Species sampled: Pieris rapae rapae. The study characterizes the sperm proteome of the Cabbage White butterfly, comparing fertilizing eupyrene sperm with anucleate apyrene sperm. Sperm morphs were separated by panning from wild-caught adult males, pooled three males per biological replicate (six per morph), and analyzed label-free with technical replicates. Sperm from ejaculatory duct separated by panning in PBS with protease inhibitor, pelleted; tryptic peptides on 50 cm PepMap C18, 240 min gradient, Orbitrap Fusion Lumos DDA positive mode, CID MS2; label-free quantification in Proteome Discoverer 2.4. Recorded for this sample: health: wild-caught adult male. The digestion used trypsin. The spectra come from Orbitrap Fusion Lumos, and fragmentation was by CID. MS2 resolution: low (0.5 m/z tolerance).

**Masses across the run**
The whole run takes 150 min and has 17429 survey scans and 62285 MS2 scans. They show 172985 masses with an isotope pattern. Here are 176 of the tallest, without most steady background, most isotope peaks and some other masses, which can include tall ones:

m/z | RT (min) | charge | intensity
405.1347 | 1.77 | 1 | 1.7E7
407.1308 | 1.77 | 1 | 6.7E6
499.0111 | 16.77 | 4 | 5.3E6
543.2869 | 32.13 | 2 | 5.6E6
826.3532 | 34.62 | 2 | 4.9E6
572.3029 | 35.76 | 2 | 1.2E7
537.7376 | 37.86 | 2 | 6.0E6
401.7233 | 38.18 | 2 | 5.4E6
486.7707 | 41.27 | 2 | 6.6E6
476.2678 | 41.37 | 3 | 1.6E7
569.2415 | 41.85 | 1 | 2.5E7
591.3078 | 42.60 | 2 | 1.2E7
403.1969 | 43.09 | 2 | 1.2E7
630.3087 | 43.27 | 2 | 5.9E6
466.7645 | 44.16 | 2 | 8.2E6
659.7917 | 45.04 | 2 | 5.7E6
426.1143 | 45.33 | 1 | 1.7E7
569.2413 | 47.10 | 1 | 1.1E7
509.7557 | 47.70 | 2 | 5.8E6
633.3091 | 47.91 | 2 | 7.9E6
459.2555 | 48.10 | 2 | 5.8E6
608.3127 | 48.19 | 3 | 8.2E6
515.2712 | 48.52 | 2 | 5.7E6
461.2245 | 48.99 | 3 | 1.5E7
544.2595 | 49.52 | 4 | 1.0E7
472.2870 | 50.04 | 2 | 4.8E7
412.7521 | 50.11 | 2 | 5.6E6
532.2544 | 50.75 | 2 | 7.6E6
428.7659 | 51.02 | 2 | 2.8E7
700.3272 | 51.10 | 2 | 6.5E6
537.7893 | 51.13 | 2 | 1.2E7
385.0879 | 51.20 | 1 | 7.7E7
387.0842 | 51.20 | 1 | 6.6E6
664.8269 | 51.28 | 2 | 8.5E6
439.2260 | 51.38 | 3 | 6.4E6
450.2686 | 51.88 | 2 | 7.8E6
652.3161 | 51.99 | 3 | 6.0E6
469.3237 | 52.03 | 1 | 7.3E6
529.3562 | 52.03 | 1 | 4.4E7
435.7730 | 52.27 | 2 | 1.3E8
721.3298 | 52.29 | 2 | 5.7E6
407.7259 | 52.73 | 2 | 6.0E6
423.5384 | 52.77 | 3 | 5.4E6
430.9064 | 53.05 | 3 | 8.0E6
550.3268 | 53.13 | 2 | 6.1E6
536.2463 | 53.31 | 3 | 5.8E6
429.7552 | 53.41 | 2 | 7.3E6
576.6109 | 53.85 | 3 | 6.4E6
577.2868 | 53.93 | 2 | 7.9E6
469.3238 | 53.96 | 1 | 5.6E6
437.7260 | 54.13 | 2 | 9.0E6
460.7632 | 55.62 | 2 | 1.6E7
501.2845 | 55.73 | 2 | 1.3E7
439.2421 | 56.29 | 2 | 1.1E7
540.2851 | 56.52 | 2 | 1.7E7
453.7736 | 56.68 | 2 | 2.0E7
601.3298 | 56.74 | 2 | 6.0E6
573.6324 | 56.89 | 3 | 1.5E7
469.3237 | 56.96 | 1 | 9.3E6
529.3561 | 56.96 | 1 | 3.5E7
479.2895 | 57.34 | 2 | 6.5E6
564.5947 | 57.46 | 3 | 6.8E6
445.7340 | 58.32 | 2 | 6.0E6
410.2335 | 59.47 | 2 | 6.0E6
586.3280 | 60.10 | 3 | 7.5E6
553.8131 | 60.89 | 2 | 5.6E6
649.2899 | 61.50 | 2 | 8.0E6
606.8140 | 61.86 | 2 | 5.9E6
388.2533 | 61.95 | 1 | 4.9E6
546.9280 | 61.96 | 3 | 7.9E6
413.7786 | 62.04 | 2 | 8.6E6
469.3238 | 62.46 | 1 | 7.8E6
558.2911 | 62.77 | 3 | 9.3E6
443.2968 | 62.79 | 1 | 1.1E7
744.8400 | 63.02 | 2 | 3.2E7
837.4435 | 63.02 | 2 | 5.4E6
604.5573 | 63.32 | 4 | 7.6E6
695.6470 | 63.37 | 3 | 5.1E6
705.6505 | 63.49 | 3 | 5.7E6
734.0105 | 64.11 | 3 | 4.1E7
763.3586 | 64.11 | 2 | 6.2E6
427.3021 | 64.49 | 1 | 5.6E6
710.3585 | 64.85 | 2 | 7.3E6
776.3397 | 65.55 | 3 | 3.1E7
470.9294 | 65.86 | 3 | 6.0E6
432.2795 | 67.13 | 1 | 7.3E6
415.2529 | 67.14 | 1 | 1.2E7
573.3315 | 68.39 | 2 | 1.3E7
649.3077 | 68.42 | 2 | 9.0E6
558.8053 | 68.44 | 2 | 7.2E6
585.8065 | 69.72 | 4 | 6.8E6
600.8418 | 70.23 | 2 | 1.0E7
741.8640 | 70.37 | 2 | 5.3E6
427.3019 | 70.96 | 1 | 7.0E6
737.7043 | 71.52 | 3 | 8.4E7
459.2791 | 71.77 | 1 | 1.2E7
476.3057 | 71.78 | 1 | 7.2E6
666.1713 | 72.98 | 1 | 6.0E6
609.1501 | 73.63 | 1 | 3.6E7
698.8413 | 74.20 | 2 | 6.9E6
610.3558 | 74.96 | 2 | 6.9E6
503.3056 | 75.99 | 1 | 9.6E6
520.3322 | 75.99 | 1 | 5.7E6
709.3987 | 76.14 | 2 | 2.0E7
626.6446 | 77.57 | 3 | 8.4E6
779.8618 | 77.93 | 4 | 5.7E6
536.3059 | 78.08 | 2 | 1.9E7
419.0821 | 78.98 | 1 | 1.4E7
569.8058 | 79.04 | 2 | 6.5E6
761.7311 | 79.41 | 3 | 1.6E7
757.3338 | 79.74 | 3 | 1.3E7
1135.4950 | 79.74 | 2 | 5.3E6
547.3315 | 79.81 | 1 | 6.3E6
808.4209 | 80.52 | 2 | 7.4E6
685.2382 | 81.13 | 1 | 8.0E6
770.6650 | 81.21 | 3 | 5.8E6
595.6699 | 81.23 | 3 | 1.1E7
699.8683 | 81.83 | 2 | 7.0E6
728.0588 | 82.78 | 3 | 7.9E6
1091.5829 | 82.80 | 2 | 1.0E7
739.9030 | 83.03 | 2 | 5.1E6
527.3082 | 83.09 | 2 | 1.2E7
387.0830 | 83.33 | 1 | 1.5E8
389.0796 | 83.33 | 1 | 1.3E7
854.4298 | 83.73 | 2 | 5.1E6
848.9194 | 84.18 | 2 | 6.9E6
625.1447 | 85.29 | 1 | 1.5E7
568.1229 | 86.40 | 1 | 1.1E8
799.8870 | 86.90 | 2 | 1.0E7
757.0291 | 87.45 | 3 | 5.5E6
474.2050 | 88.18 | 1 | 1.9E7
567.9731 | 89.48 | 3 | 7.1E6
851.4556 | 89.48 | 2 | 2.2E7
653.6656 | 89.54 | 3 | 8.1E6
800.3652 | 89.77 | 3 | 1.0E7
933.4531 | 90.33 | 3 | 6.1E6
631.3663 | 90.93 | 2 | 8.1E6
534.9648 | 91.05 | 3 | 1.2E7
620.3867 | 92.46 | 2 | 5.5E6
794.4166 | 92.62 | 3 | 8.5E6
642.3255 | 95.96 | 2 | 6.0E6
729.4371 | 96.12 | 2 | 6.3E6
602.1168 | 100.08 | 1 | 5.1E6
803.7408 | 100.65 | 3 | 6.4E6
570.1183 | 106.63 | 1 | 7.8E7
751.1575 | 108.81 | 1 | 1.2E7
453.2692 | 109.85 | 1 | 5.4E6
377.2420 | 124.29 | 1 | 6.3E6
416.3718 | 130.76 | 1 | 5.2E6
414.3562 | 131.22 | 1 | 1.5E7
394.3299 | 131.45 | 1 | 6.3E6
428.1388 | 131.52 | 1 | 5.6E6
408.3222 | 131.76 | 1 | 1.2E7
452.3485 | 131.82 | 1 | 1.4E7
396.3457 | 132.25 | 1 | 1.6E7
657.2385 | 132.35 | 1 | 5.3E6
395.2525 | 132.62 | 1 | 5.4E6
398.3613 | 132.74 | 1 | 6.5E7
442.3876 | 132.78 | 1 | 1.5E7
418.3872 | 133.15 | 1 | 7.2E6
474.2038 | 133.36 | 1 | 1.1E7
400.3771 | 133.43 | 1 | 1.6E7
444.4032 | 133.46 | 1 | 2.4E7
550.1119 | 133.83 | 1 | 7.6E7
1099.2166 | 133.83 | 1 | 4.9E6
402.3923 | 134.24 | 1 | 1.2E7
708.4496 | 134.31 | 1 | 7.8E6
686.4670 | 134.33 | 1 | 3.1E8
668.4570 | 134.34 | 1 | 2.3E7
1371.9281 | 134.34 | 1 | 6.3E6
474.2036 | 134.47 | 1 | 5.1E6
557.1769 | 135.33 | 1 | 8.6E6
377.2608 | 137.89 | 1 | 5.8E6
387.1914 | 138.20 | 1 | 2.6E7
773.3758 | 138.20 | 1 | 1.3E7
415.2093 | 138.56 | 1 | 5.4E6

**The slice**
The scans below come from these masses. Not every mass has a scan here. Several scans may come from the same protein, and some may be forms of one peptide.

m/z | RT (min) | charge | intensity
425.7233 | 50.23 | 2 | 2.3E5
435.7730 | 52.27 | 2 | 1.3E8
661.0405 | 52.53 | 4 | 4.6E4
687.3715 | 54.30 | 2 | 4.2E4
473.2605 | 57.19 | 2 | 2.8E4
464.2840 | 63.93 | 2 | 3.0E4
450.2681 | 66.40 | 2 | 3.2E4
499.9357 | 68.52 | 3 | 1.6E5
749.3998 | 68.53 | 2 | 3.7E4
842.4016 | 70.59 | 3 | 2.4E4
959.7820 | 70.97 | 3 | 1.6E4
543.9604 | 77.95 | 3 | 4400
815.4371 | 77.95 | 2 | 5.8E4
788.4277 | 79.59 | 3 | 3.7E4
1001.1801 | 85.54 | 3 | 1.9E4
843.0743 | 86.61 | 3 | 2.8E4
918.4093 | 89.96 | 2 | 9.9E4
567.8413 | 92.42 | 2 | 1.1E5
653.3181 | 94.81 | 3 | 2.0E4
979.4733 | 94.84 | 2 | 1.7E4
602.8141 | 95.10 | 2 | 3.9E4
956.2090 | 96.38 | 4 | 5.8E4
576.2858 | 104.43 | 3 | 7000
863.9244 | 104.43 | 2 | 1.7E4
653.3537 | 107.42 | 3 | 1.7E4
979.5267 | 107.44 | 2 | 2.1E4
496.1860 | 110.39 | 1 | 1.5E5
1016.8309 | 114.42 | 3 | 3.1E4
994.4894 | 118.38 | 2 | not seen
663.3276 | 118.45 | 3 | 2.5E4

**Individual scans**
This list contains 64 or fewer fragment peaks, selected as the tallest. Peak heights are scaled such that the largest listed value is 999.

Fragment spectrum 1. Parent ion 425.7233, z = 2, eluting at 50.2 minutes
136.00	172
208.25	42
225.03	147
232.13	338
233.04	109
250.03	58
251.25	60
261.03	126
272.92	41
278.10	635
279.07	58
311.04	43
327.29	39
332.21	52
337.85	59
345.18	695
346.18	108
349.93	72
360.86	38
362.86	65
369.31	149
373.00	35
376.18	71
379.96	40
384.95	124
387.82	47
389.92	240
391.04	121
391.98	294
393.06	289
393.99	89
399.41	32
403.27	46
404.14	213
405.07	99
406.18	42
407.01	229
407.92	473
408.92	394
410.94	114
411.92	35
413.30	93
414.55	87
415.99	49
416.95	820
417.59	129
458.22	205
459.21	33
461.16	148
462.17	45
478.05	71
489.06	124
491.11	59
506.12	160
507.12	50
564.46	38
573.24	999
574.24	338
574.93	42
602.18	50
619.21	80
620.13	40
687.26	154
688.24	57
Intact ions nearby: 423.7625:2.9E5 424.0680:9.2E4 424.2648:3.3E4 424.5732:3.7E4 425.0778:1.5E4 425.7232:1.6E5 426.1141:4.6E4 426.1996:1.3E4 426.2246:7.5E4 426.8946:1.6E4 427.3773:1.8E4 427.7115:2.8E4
Leading candidate: YNDILGR (99%)
Protein: Casein kinase II subunit alpha (PIBRA_LOCUS7686, A0A9P0XDU3, Pieris brassicae)
Fragment annotation:
573.24 → y5
416.95 → precursor-H2O++
345.18 → y3
278.10 → b2
232.13 → y2
574.24 → y5 isotope
393.06 → b3
458.22 → y4
506.12 → b4
687.26 → y6
261.03 → b2-NH3
489.06 → b4-NH3
393.99 → b3 isotope
619.21 → b5
376.18 → b3-NH3
250.03 → a2
688.24 → y6 isotope
602.18 → b5-NH3
507.12 → b4 isotope
620.13 → b5 isotope
459.21 → y4 isotope

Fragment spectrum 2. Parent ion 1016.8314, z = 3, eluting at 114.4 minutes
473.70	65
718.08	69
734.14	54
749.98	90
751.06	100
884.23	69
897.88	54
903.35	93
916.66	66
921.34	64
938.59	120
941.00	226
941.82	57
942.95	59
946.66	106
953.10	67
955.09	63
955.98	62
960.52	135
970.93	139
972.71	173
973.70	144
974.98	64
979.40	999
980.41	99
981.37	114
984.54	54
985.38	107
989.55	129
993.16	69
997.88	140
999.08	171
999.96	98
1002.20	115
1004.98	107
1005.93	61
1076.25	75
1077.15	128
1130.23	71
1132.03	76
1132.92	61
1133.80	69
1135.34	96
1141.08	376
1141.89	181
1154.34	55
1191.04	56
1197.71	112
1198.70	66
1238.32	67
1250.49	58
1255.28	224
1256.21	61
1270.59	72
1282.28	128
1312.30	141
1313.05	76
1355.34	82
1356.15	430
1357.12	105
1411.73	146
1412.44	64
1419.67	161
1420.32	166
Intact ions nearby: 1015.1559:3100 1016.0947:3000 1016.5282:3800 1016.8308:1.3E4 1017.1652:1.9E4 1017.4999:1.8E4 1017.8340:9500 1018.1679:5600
Leading candidate: LPQSDNIEEFAEQLFAGVDLVTADDRR (90%)
Protein: Fatty acid synthase (PIBRA_LOCUS5746, A0A9P0TIK1, Pieris brassicae)
Fragment annotation:
979.40 → y26+++
1356.15 → y24++
1141.08 → y20++
1419.67 → y25++
1312.30 → y23++
938.59 → y17++
1197.71 → y21++
903.35 → y16++
1270.59 → y12-NH3

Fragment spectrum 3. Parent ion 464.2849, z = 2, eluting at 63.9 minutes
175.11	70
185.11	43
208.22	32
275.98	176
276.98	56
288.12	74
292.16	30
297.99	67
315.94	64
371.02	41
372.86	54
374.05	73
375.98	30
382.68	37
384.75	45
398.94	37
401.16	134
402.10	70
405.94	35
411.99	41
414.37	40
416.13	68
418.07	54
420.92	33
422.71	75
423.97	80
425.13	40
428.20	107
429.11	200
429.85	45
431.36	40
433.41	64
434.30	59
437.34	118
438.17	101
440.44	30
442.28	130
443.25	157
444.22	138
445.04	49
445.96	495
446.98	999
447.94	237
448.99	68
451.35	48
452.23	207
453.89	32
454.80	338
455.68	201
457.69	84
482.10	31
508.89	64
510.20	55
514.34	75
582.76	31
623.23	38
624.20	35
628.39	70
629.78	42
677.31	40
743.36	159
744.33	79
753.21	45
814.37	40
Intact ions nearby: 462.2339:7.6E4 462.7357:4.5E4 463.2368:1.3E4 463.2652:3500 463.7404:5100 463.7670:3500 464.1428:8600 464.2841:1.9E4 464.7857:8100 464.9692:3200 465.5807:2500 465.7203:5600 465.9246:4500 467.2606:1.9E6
Leading candidate: LADNLILR (90%)
Protein: Delta-1-pyrroline-5-carboxylate synthase (PIBRA_LOCUS10194, A0A9P0TM20, Pieris brassicae)
Fragment annotation:
454.80 → precursor-H2O++
743.36 → y6
401.16 → y3
744.33 → y6 isotope
514.34 → y4
288.12 → y2
628.39 → y5
175.11 → y1
510.20 → b5-NH3
185.11 → b2
814.37 → y7
623.23 → b6-NH3

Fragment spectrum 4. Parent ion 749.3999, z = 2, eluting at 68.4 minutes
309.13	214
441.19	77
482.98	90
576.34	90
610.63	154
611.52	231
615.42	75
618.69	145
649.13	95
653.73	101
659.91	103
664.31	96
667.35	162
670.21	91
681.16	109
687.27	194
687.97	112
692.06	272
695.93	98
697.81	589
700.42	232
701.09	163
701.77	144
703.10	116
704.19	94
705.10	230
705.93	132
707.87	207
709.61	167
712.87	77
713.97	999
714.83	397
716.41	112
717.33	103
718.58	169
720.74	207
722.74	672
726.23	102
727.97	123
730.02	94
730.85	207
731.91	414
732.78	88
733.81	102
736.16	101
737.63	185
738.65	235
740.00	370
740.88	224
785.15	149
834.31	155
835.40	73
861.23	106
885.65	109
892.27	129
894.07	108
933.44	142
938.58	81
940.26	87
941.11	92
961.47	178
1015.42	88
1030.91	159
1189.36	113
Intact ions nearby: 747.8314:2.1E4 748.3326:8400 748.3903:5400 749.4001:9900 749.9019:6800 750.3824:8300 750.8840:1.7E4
Leading candidate: GKYSEVFEAINIK (90%)
Protein: Casein kinase II subunit alpha (PIBRA_LOCUS7686, A0A9P0XDU3, Pieris brassicae)
Fragment annotation:
740.00 → precursor-H2O++
687.27 → y6
834.31 → y7
933.44 → y8
664.31 → b6
940.26 → b8
835.40 → y7 isotope

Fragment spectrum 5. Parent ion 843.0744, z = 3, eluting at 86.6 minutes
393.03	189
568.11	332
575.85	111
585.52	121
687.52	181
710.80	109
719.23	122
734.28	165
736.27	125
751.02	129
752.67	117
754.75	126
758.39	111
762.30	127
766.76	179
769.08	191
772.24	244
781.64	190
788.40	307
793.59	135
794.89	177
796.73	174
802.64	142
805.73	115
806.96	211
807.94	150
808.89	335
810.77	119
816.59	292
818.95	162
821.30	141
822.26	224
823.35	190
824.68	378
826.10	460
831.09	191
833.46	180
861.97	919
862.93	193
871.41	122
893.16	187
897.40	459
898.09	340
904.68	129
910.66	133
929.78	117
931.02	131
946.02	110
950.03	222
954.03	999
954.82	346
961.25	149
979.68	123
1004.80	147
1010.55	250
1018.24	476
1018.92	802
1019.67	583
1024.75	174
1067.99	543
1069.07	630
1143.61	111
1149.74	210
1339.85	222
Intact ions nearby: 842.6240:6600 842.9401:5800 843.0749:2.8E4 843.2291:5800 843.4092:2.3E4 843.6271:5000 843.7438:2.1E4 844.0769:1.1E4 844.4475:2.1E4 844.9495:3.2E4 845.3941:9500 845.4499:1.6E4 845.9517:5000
Leading candidate: DNYVELAADYGLGAVC[Carbamidomethyl]ESKPVTR (90%)
Protein: Fatty acid synthase (PIBRA_LOCUS5746, A0A9P0TIK1, Pieris brassicae)
Fragment annotation:
954.03 → y18++
861.97 → y16++
1018.92 → y19++
1067.99 → y20++
897.40 → y17++
788.40 → b7-NH3
816.59 → y7
1149.74 → y21++
769.08 → y14++
393.03 → b3
687.52 → y6 or y13++
734.28 → b6

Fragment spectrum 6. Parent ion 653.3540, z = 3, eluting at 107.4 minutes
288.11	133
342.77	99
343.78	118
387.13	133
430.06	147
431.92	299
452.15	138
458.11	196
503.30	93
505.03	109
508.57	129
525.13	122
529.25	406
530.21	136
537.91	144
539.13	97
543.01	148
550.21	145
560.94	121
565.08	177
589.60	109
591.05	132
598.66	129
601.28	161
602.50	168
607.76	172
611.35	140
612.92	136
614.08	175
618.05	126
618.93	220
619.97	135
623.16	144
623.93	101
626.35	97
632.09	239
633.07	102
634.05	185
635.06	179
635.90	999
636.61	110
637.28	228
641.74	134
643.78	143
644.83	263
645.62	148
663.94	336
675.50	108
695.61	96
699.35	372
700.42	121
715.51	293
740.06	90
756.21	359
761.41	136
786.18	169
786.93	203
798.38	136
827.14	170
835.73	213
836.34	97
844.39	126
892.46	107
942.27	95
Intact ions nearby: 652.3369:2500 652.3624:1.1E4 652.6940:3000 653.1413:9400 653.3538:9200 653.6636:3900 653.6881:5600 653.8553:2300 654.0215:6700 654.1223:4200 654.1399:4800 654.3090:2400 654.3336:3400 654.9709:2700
Leading candidate: EAC[Carbamidomethyl]SLAPVGGIFNLAAVLR (99%)
Protein: Fatty acid synthase (PIBRA_LOCUS5746, A0A9P0TIK1, Pieris brassicae)
Fragment annotation:
529.25 → y5
699.35 → y14++
756.21 → y7
663.94 → y13++
632.09 → b6
458.11 → y4
614.08 → b6-H2O
530.21 → y5 isotope
288.11 → y2
387.13 → y3
508.57 → y9++
560.94 → b5
892.46 → b18++
633.07 → b6 isotope
942.27 → b10

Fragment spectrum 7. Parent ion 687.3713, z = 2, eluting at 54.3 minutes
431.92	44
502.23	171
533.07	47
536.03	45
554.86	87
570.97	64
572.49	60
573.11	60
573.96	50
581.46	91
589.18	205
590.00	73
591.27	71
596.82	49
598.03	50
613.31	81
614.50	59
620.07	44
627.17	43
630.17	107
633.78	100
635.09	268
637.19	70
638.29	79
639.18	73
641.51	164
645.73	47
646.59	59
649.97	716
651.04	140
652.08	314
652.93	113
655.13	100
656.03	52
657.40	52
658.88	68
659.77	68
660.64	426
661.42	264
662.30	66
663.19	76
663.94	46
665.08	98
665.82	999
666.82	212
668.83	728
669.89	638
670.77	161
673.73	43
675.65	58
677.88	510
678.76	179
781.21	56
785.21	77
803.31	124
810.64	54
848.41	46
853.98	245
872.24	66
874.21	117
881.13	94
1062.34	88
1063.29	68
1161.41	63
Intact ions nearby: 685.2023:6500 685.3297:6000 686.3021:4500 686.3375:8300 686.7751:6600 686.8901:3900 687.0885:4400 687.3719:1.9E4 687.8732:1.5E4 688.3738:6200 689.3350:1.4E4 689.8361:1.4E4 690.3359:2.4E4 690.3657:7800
Leading candidate: VLVSTADVSGAAGAR (99%)
Protein: Fatty acid synthase (PIBRA_LOCUS5746, A0A9P0TIK1, Pieris brassicae)
Fragment annotation:
677.88 → precursor-H2O++
589.18 → y7
502.23 → y6
803.31 → y9
874.21 → y10
581.46 → y13++
1062.34 → y12
590.00 → y7 isotope
1063.29 → y12 isotope
872.24 → b9
1161.41 → y13

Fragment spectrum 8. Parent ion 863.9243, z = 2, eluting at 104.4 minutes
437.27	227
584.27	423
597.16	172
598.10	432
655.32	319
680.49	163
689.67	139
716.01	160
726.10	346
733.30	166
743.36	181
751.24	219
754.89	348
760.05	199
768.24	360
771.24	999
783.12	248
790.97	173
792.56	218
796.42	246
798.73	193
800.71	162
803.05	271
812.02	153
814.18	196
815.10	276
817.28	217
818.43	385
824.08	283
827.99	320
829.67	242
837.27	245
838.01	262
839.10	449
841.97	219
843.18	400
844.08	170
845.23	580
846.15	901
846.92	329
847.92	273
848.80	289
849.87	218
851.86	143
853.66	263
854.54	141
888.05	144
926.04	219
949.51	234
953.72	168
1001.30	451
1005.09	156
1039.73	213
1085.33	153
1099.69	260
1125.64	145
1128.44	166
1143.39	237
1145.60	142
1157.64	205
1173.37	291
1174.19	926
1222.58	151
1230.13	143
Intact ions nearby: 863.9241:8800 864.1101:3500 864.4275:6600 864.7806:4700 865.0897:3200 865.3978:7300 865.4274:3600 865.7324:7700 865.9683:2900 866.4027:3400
Leading candidate: DAPLSDMSALAAFYVR (99%)
Protein: Fatty acid synthase (PIBRA_LOCUS5746, A0A9P0TIK1, Pieris brassicae)
Fragment annotation:
771.24 → y14++
1001.30 → b10
839.10 → y7
584.27 → y4
726.10 → y6
655.32 → y5
1143.39 → b12
437.27 → y3
817.28 → b8
1128.44 → y10
888.05 → b9

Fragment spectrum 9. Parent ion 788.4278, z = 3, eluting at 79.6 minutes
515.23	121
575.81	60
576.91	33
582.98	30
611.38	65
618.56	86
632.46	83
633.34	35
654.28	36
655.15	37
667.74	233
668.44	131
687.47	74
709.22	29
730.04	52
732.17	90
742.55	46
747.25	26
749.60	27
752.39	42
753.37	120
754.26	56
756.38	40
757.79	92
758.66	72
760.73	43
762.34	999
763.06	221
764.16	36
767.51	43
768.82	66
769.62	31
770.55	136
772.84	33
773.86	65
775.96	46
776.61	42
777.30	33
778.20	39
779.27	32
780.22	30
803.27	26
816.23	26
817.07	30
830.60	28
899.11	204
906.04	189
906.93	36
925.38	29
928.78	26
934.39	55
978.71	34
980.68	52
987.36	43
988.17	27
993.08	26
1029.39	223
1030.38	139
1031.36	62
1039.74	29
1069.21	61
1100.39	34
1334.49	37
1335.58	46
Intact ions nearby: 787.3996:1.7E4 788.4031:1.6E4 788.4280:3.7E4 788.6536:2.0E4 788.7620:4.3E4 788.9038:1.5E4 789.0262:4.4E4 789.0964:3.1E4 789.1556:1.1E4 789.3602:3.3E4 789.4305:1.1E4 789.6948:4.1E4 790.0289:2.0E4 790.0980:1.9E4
Leading candidate: VAEVDRAPQLALAPEAPAIEFR (90%)
Protein: Iron-sulfur clusters transporter ABCB7, mitochondrial (PIBRA_LOCUS2178, A0A9P0T0J0, Pieris brassicae)
Fragment annotation:
667.74 → b13++
1029.39 → y9
1030.38 → y9 isotope
515.23 → y9++
732.17 → y6 or y20+++
632.46 → b12++
575.81 → b11++

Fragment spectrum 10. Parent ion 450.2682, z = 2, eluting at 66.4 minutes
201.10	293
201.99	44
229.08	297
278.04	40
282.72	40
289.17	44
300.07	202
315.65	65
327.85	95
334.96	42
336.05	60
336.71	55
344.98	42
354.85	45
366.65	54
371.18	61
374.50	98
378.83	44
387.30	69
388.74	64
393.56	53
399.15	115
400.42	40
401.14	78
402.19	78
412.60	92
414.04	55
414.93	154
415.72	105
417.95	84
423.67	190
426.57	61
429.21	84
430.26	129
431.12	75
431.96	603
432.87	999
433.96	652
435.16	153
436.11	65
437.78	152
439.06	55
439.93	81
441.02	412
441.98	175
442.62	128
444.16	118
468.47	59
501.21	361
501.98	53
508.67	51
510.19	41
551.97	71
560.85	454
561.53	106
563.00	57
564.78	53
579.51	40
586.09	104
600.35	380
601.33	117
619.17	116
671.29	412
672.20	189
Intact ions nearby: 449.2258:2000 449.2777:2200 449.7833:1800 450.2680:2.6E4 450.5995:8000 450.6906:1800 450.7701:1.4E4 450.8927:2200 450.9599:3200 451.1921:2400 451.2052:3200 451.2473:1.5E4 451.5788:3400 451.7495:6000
Leading candidate: DLAVNVLR (90%)
Protein: Fatty acid synthase (PIBRA_LOCUS5746, A0A9P0TIK1, Pieris brassicae)
Fragment annotation:
441.02 → precursor-H2O++
671.29 → y6
600.35 → y5
501.21 → y4
229.08 → b2
201.10 → a2
300.07 → b3
672.20 → y6 isotope
601.33 → y5 isotope
399.15 → b4
387.30 → y3
371.18 → a4

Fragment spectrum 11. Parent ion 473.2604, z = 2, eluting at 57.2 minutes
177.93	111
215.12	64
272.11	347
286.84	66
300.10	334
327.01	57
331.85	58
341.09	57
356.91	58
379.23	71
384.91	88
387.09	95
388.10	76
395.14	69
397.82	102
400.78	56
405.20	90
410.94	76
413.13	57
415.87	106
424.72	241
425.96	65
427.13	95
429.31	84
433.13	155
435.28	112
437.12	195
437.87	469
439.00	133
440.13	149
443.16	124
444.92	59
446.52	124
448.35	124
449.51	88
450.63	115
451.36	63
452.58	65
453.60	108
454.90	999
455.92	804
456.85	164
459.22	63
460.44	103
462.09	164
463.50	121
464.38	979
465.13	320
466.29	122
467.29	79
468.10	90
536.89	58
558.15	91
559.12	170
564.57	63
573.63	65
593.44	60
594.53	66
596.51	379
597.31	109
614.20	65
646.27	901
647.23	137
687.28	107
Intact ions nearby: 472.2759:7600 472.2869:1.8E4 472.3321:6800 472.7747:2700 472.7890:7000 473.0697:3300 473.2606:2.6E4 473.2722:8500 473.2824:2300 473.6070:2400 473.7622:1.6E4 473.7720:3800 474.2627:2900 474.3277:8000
Leading candidate: WISSSLPR (80%) or anything else (20%)
Protein: Fatty acid synthase (PIBRA_LOCUS5746, A0A9P0TIK1, Pieris brassicae), if the peptide is right
Fragment annotation:
464.38 → precursor-H2O++
646.27 → y6
272.11 → y2 or a2
300.10 → b2
465.13 → precursor-NH3++
559.12 → y5
647.23 → y6 isotope
387.09 → b3

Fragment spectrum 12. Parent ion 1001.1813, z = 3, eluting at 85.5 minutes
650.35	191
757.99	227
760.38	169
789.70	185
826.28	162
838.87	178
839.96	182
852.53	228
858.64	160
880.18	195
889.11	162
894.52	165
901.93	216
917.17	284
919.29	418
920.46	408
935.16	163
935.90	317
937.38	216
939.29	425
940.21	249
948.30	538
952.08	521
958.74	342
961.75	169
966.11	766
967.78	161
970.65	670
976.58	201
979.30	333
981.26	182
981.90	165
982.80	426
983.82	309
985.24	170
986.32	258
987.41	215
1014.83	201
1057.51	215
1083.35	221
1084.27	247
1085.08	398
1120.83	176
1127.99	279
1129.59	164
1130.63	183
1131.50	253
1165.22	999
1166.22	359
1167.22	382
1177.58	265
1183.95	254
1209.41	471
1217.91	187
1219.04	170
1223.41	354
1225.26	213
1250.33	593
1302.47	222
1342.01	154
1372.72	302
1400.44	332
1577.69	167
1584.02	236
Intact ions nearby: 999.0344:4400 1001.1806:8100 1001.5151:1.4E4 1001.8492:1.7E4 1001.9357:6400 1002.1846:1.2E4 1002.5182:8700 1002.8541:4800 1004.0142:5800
Leading candidate: C[Carbamidomethyl]VNEGIASGAVRPLPATVFGGGQLEQAFR (90%)
Protein: Fatty acid synthase (PIBRA_LOCUS5746, A0A9P0TIK1, Pieris brassicae)
Fragment annotation:
1165.22 → y23++
970.65 → b19++
1250.33 → y25++
948.30 → y8
1209.41 → y11
1057.51 → y20++
650.35 → y5
789.70 → y15++
1577.69 → y15
894.52 → y17++
1129.59 → y22++

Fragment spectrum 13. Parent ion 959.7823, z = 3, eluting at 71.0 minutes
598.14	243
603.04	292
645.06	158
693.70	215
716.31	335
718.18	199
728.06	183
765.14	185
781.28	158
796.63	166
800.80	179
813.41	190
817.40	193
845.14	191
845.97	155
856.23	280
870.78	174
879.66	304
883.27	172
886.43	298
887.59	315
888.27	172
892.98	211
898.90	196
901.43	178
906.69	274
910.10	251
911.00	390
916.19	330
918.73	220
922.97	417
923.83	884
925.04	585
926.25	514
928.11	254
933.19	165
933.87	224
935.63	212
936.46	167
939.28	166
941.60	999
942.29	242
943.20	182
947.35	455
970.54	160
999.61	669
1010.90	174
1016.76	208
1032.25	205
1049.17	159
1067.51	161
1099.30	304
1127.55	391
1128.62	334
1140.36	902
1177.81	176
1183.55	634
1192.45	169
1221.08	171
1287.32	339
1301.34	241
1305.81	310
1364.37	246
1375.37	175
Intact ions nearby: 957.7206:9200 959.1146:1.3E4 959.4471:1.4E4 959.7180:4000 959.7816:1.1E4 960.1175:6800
Leading candidate: EFAC[Carbamidomethyl]NGTVVEHPEYGEVLQLQGDQR as its M+2 isotope (45%) or anything else (55%)
Protein: Dynactin subunit 1 (PIBRA_LOCUS10412, A0A9P0XH09, Pieris brassicae), if the peptide is right
Fragment annotation:
1127.55 → y20++
1287.32 → b23++
716.31 → y6
916.19 → y24+++
1099.30 → y19++
1016.76 → b18++
817.40 → b14++

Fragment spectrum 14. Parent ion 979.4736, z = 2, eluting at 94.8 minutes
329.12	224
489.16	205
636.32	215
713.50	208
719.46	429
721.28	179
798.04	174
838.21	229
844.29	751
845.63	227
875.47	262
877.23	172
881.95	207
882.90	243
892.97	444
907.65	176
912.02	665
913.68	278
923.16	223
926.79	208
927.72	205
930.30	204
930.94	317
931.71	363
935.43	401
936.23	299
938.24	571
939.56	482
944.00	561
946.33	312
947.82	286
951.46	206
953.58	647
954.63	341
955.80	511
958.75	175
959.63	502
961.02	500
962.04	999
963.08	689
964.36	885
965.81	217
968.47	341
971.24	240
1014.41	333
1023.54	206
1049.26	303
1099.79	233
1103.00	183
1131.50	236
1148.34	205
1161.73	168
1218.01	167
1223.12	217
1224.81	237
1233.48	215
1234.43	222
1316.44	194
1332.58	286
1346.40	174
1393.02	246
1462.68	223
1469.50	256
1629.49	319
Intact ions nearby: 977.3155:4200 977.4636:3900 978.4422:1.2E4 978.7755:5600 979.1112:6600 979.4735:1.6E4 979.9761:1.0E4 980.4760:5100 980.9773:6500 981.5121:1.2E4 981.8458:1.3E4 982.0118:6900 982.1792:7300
Leading candidate: VGDPQEVNAIADLFC[Carbamidomethyl]PGR (90%)
Protein: Fatty acid synthase (PIBRA_LOCUS5746, A0A9P0TIK1, Pieris brassicae)
Fragment annotation:
844.29 → y15++
935.43 → y8
1629.49 → b15
936.23 → y8 isotope
1332.58 → y12
1469.50 → b14
971.24 → precursor-NH3++
329.12 → y3
1233.48 → y11
636.32 → y5
1023.54 → b10
489.16 → y4

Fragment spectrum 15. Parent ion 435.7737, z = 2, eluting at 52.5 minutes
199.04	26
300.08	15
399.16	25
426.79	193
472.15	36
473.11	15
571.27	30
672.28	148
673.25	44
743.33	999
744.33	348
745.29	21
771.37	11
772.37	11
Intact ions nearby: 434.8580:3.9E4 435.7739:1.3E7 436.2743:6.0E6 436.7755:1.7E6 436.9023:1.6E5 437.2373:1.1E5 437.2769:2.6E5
Leading candidate: IVSVSIPR (45%) or anything else (55%)
Protein: Serpin domain-containing protein (PIBRA_LOCUS8709, A0A9P0TP80, Pieris brassicae), if the peptide is right
Fragment annotation:
426.79 → precursor-H2O++
472.15 → y4
399.16 → b4
300.08 → b3
473.11 → y4 isotope

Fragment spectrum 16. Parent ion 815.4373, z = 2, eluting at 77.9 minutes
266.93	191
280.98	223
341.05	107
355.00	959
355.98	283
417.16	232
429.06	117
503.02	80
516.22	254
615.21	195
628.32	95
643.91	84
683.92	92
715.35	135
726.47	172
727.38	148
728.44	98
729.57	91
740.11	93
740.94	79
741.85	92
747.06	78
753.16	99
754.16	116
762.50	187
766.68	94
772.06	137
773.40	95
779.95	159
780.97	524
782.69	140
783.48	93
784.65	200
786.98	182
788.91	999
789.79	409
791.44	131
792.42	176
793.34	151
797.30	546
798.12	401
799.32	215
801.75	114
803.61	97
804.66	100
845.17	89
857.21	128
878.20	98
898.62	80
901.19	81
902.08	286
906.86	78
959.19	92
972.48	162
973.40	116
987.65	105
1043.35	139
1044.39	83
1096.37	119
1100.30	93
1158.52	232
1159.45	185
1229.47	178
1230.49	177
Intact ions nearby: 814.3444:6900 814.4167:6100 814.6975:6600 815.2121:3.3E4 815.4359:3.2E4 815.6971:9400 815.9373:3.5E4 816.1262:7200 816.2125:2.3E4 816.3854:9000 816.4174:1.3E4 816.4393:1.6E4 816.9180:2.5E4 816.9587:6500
Leading candidate: LSTVADADEIVVLER (99%)
Protein: Iron-sulfur clusters transporter ABCB7, mitochondrial (PIBRA_LOCUS2178, A0A9P0T0J0, Pieris brassicae)
Fragment annotation:
516.22 → y4
417.16 → y3
1158.52 → y10
615.21 → y5 or y11++
1159.45 → y10 isotope
1229.47 → y11
972.48 → y8
1043.35 → y9
715.35 → y13++
1096.37 → b11-H2O
973.40 → y8 isotope
773.40 → b8
1044.39 → y9 isotope

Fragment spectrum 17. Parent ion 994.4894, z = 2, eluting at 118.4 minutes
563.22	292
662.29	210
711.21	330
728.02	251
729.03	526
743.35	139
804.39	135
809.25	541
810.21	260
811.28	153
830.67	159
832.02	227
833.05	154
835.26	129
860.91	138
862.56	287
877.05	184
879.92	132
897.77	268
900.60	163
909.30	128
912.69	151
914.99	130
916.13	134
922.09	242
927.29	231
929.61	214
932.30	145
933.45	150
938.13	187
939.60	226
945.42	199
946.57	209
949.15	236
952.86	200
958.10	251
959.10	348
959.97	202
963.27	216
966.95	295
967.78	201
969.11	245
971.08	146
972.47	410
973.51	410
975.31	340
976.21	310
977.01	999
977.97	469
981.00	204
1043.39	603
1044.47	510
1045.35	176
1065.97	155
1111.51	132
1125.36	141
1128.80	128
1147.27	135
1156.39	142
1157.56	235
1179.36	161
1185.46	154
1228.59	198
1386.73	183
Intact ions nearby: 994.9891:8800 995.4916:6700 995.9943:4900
Leading candidate: SAATDEADALAYFVQLFR (90%)
Protein: Fatty acid synthase (PIBRA_LOCUS5746, A0A9P0TIK1, Pieris brassicae)
Fragment annotation:
1043.39 → y8
809.25 → y6
972.47 → y7
563.22 → y4
810.21 → y6 isotope
927.29 → b10-H2O
832.02 → b9
662.29 → y5
945.42 → b10
1179.36 → b12
833.05 → b9 isotope
1156.39 → y9
879.92 → y15++

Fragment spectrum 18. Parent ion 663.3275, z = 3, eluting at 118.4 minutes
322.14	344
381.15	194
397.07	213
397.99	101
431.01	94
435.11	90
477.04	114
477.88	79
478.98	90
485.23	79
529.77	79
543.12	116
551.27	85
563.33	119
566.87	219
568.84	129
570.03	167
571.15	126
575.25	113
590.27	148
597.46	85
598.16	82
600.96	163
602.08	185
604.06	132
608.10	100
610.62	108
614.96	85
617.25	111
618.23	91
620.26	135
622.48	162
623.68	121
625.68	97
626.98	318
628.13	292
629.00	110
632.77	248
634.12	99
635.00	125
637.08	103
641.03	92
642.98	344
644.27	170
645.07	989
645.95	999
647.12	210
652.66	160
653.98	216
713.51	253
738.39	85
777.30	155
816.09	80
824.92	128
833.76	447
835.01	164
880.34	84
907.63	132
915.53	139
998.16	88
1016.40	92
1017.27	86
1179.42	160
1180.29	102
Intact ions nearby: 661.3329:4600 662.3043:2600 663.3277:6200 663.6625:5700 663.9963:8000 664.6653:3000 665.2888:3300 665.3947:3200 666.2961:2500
Leading candidate: SAATDEADALAYFVQLFR (99%)
Protein: Fatty acid synthase (PIBRA_LOCUS5746, A0A9P0TIK1, Pieris brassicae)
Fragment annotation:
645.95 → b7
833.76 → b16++
322.14 → y2
713.51 → b14++
647.12 → b7 isotope
644.27 → y5-H2O
1179.42 → b12
777.30 → b15++
590.27 → b12++
915.53 → y16++
907.63 → b17++
563.33 → y4
575.25 → b6
1180.29 → b12 isotope
1016.40 → b11
435.11 → y3

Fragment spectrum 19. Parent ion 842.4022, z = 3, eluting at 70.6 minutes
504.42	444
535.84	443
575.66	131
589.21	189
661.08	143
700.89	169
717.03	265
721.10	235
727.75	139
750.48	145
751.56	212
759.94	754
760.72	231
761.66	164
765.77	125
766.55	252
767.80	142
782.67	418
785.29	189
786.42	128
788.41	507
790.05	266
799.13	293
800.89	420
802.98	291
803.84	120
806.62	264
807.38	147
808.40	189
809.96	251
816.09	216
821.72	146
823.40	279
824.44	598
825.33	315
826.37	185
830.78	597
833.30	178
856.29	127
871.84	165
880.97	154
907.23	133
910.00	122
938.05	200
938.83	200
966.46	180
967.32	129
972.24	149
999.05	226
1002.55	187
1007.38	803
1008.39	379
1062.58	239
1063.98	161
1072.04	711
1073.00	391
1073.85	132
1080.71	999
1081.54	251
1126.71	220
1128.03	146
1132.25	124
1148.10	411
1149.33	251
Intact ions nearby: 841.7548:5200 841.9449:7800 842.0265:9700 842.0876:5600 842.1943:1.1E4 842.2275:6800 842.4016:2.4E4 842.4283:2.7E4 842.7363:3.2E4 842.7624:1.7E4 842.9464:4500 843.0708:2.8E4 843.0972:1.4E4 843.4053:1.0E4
Leading candidate: ETSPPAAHVVVDADEPSYAWVER (90%)
Protein: Fatty acid synthase (PIBRA_LOCUS5746, A0A9P0TIK1, Pieris brassicae)
Fragment annotation:
1007.38 → y8 or y18++
759.94 → b15++
504.42 → y8++
535.84 → b11-H2O++
1148.10 → y21++
823.40 → y6
589.21 → y4
808.40 → b16++
972.24 → y17++

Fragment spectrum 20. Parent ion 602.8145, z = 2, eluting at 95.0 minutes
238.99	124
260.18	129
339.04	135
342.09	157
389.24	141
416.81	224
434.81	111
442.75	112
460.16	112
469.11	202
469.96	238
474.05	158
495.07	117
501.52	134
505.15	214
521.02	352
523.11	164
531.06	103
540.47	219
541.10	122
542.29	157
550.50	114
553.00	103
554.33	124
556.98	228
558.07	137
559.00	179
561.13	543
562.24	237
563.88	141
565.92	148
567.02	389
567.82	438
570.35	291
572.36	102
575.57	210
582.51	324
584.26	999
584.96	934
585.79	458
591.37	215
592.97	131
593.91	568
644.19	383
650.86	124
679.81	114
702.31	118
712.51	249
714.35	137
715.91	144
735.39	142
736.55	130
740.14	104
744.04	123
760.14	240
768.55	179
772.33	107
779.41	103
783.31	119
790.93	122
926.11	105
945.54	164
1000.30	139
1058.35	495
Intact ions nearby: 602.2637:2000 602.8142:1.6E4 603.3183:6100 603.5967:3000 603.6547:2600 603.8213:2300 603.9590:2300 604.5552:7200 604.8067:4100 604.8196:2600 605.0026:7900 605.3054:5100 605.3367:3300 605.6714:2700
Leading candidate: AIADC[Carbamidomethyl]ISTLLQ (90%)
Protein: Fatty acid synthase (PIBRA_LOCUS5746, A0A9P0TIK1, Pieris brassicae)
Fragment annotation:
593.91 → precursor-H2O++
561.13 → y5
1058.35 → b10
644.19 → b6
562.24 → y5 isotope
474.05 → y4
260.18 → y2
531.06 → b5

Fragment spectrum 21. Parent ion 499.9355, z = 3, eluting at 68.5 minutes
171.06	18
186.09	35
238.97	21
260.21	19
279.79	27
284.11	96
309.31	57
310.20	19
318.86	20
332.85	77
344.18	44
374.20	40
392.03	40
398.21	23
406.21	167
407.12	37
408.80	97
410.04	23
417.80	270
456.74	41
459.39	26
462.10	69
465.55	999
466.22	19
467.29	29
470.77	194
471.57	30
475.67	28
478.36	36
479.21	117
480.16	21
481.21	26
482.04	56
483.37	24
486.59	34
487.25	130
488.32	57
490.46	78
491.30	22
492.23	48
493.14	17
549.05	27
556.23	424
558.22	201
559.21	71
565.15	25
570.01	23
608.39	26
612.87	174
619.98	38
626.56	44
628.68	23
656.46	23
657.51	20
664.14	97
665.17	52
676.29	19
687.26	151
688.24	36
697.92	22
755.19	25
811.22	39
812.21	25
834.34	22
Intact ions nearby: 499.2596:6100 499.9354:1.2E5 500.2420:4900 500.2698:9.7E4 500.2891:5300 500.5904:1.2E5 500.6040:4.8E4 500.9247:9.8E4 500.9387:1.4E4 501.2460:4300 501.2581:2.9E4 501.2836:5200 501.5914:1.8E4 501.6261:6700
Same neutral mass as scan 4, in a different charge state and at about the same time. The peaks in common include scan 4's b6, y6 and y7.
Leading candidate: GKYSEVFEAINIK (99%)
Protein: Casein kinase II subunit alpha (PIBRA_LOCUS7686, A0A9P0XDU3, Pieris brassicae)
Fragment annotation:
417.80 → y7++
558.22 → y5
470.77 → b8++
406.21 → b7++
687.26 → y6
487.25 → y4
408.80 → y7-H2O++
664.14 → b6
559.21 → y5 isotope
488.32 → y4 isotope
665.17 → b6 isotope
344.18 → y6++
374.20 → y3
811.22 → b7
688.24 → y6 isotope
186.09 → b2
467.29 → y8++
812.21 → b7 isotope
565.15 → b5
834.34 → y7

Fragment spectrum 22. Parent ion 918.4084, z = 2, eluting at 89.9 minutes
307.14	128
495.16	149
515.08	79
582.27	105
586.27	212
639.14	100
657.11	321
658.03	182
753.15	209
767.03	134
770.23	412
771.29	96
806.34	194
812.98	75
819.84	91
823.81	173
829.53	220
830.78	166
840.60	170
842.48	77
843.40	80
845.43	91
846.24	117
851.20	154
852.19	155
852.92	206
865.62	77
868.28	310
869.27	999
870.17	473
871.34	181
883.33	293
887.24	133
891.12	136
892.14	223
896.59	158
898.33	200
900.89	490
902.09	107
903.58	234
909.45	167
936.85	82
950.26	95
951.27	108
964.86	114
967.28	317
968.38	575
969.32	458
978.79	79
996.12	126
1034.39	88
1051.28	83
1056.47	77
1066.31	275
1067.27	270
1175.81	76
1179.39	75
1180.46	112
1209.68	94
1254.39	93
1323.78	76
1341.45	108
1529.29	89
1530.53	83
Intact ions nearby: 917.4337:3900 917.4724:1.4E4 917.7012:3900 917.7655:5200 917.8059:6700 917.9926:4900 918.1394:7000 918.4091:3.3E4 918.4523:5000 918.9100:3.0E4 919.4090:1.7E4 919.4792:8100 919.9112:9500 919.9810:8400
Leading candidate: not identified

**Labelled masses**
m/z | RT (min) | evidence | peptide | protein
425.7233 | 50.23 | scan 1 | YNDILGR | Casein kinase II subunit alpha (A0A9P0XDU3)
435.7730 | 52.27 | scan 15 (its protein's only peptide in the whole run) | IVSVSIPR (only a guess) | Serpin domain-containing protein (A0A9P0TP80), if the peptide is right (rests on one peptide)
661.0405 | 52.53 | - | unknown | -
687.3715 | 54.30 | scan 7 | VLVSTADVSGAAGAR | Fatty acid synthase (A0A9P0TIK1)
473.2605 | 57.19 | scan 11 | WISSSLPR (uncertain) | Fatty acid synthase (A0A9P0TIK1), if the peptide is right
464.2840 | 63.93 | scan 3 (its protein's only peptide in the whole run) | LADNLILR | Delta-1-pyrroline-5-carboxylate synthase (A0A9P0TM20) (rests on one peptide)
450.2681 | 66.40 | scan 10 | DLAVNVLR | Fatty acid synthase (A0A9P0TIK1)
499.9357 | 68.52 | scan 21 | GKYSEVFEAINIK | Casein kinase II subunit alpha (A0A9P0XDU3)
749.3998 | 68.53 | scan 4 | GKYSEVFEAINIK | Casein kinase II subunit alpha (A0A9P0XDU3)
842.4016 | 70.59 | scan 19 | ETSPPAAHVVVDADEPSYAWVER | Fatty acid synthase (A0A9P0TIK1)
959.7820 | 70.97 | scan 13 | EFAC[Carbamidomethyl]NGTVVEHPEYGEVLQLQGDQR as its M+2 isotope (only a guess) | Dynactin subunit 1 (A0A9P0XH09), if the peptide is right
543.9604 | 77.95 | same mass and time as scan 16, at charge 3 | LSTVADADEIVVLER | Iron-sulfur clusters transporter ABCB7, mitochondrial (A0A9P0T0J0)
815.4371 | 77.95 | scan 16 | LSTVADADEIVVLER | Iron-sulfur clusters transporter ABCB7, mitochondrial (A0A9P0T0J0)
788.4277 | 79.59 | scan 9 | VAEVDRAPQLALAPEAPAIEFR | Iron-sulfur clusters transporter ABCB7, mitochondrial (A0A9P0T0J0)
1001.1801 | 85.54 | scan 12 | C[Carbamidomethyl]VNEGIASGAVRPLPATVFGGGQLEQAFR | Fatty acid synthase (A0A9P0TIK1)
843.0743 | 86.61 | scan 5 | DNYVELAADYGLGAVC[Carbamidomethyl]ESKPVTR | Fatty acid synthase (A0A9P0TIK1)
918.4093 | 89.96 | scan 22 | unknown | -
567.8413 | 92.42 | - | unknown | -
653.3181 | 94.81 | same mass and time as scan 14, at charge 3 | VGDPQEVNAIADLFC[Carbamidomethyl]PGR | Fatty acid synthase (A0A9P0TIK1)
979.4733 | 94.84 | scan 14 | VGDPQEVNAIADLFC[Carbamidomethyl]PGR | Fatty acid synthase (A0A9P0TIK1)
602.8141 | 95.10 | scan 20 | AIADC[Carbamidomethyl]ISTLLQ | Fatty acid synthase (A0A9P0TIK1)
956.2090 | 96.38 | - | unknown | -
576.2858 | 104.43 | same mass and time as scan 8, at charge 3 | DAPLSDMSALAAFYVR | Fatty acid synthase (A0A9P0TIK1)
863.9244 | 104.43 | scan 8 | DAPLSDMSALAAFYVR | Fatty acid synthase (A0A9P0TIK1)
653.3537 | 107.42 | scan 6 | EAC[Carbamidomethyl]SLAPVGGIFNLAAVLR | Fatty acid synthase (A0A9P0TIK1)
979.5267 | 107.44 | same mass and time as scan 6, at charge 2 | EAC[Carbamidomethyl]SLAPVGGIFNLAAVLR | Fatty acid synthase (A0A9P0TIK1)
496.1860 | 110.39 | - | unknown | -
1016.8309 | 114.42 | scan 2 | LPQSDNIEEFAEQLFAGVDLVTADDRR | Fatty acid synthase (A0A9P0TIK1)
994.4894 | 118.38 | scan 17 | SAATDEADALAYFVQLFR | Fatty acid synthase (A0A9P0TIK1)
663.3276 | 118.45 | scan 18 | SAATDEADALAYFVQLFR | Fatty acid synthase (A0A9P0TIK1)

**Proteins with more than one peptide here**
- Scans 1, 4 and 21: 2 peptides of Casein kinase II subunit alpha (PIBRA_LOCUS7686, A0A9P0XDU3, Pieris brassicae). These scans cover residues 1430-1442 and 1651-1657 of its 1735 residues.
- Scans 2, 5, 6, 7, 8, 10, 12, 14, 17, 18, 19 and 20: 11 peptides of Fatty acid synthase (PIBRA_LOCUS5746, A0A9P0TIK1, Pieris brassicae). These scans cover residues 29-55, 315-332, 1298-1320, 1388-1395, 1706-1734, 1825-1839, 1844-1862, 2153-2168, 2232-2249, 2321-2343 and 2360-2370 of its 2370 residues. Scan 11 may belong here too.
- Scans 9 and 16: 2 peptides of Iron-sulfur clusters transporter ABCB7, mitochondrial (PIBRA_LOCUS2178, A0A9P0T0J0, Pieris brassicae). These scans cover residues 455-476 and 668-682 of its 716 residues.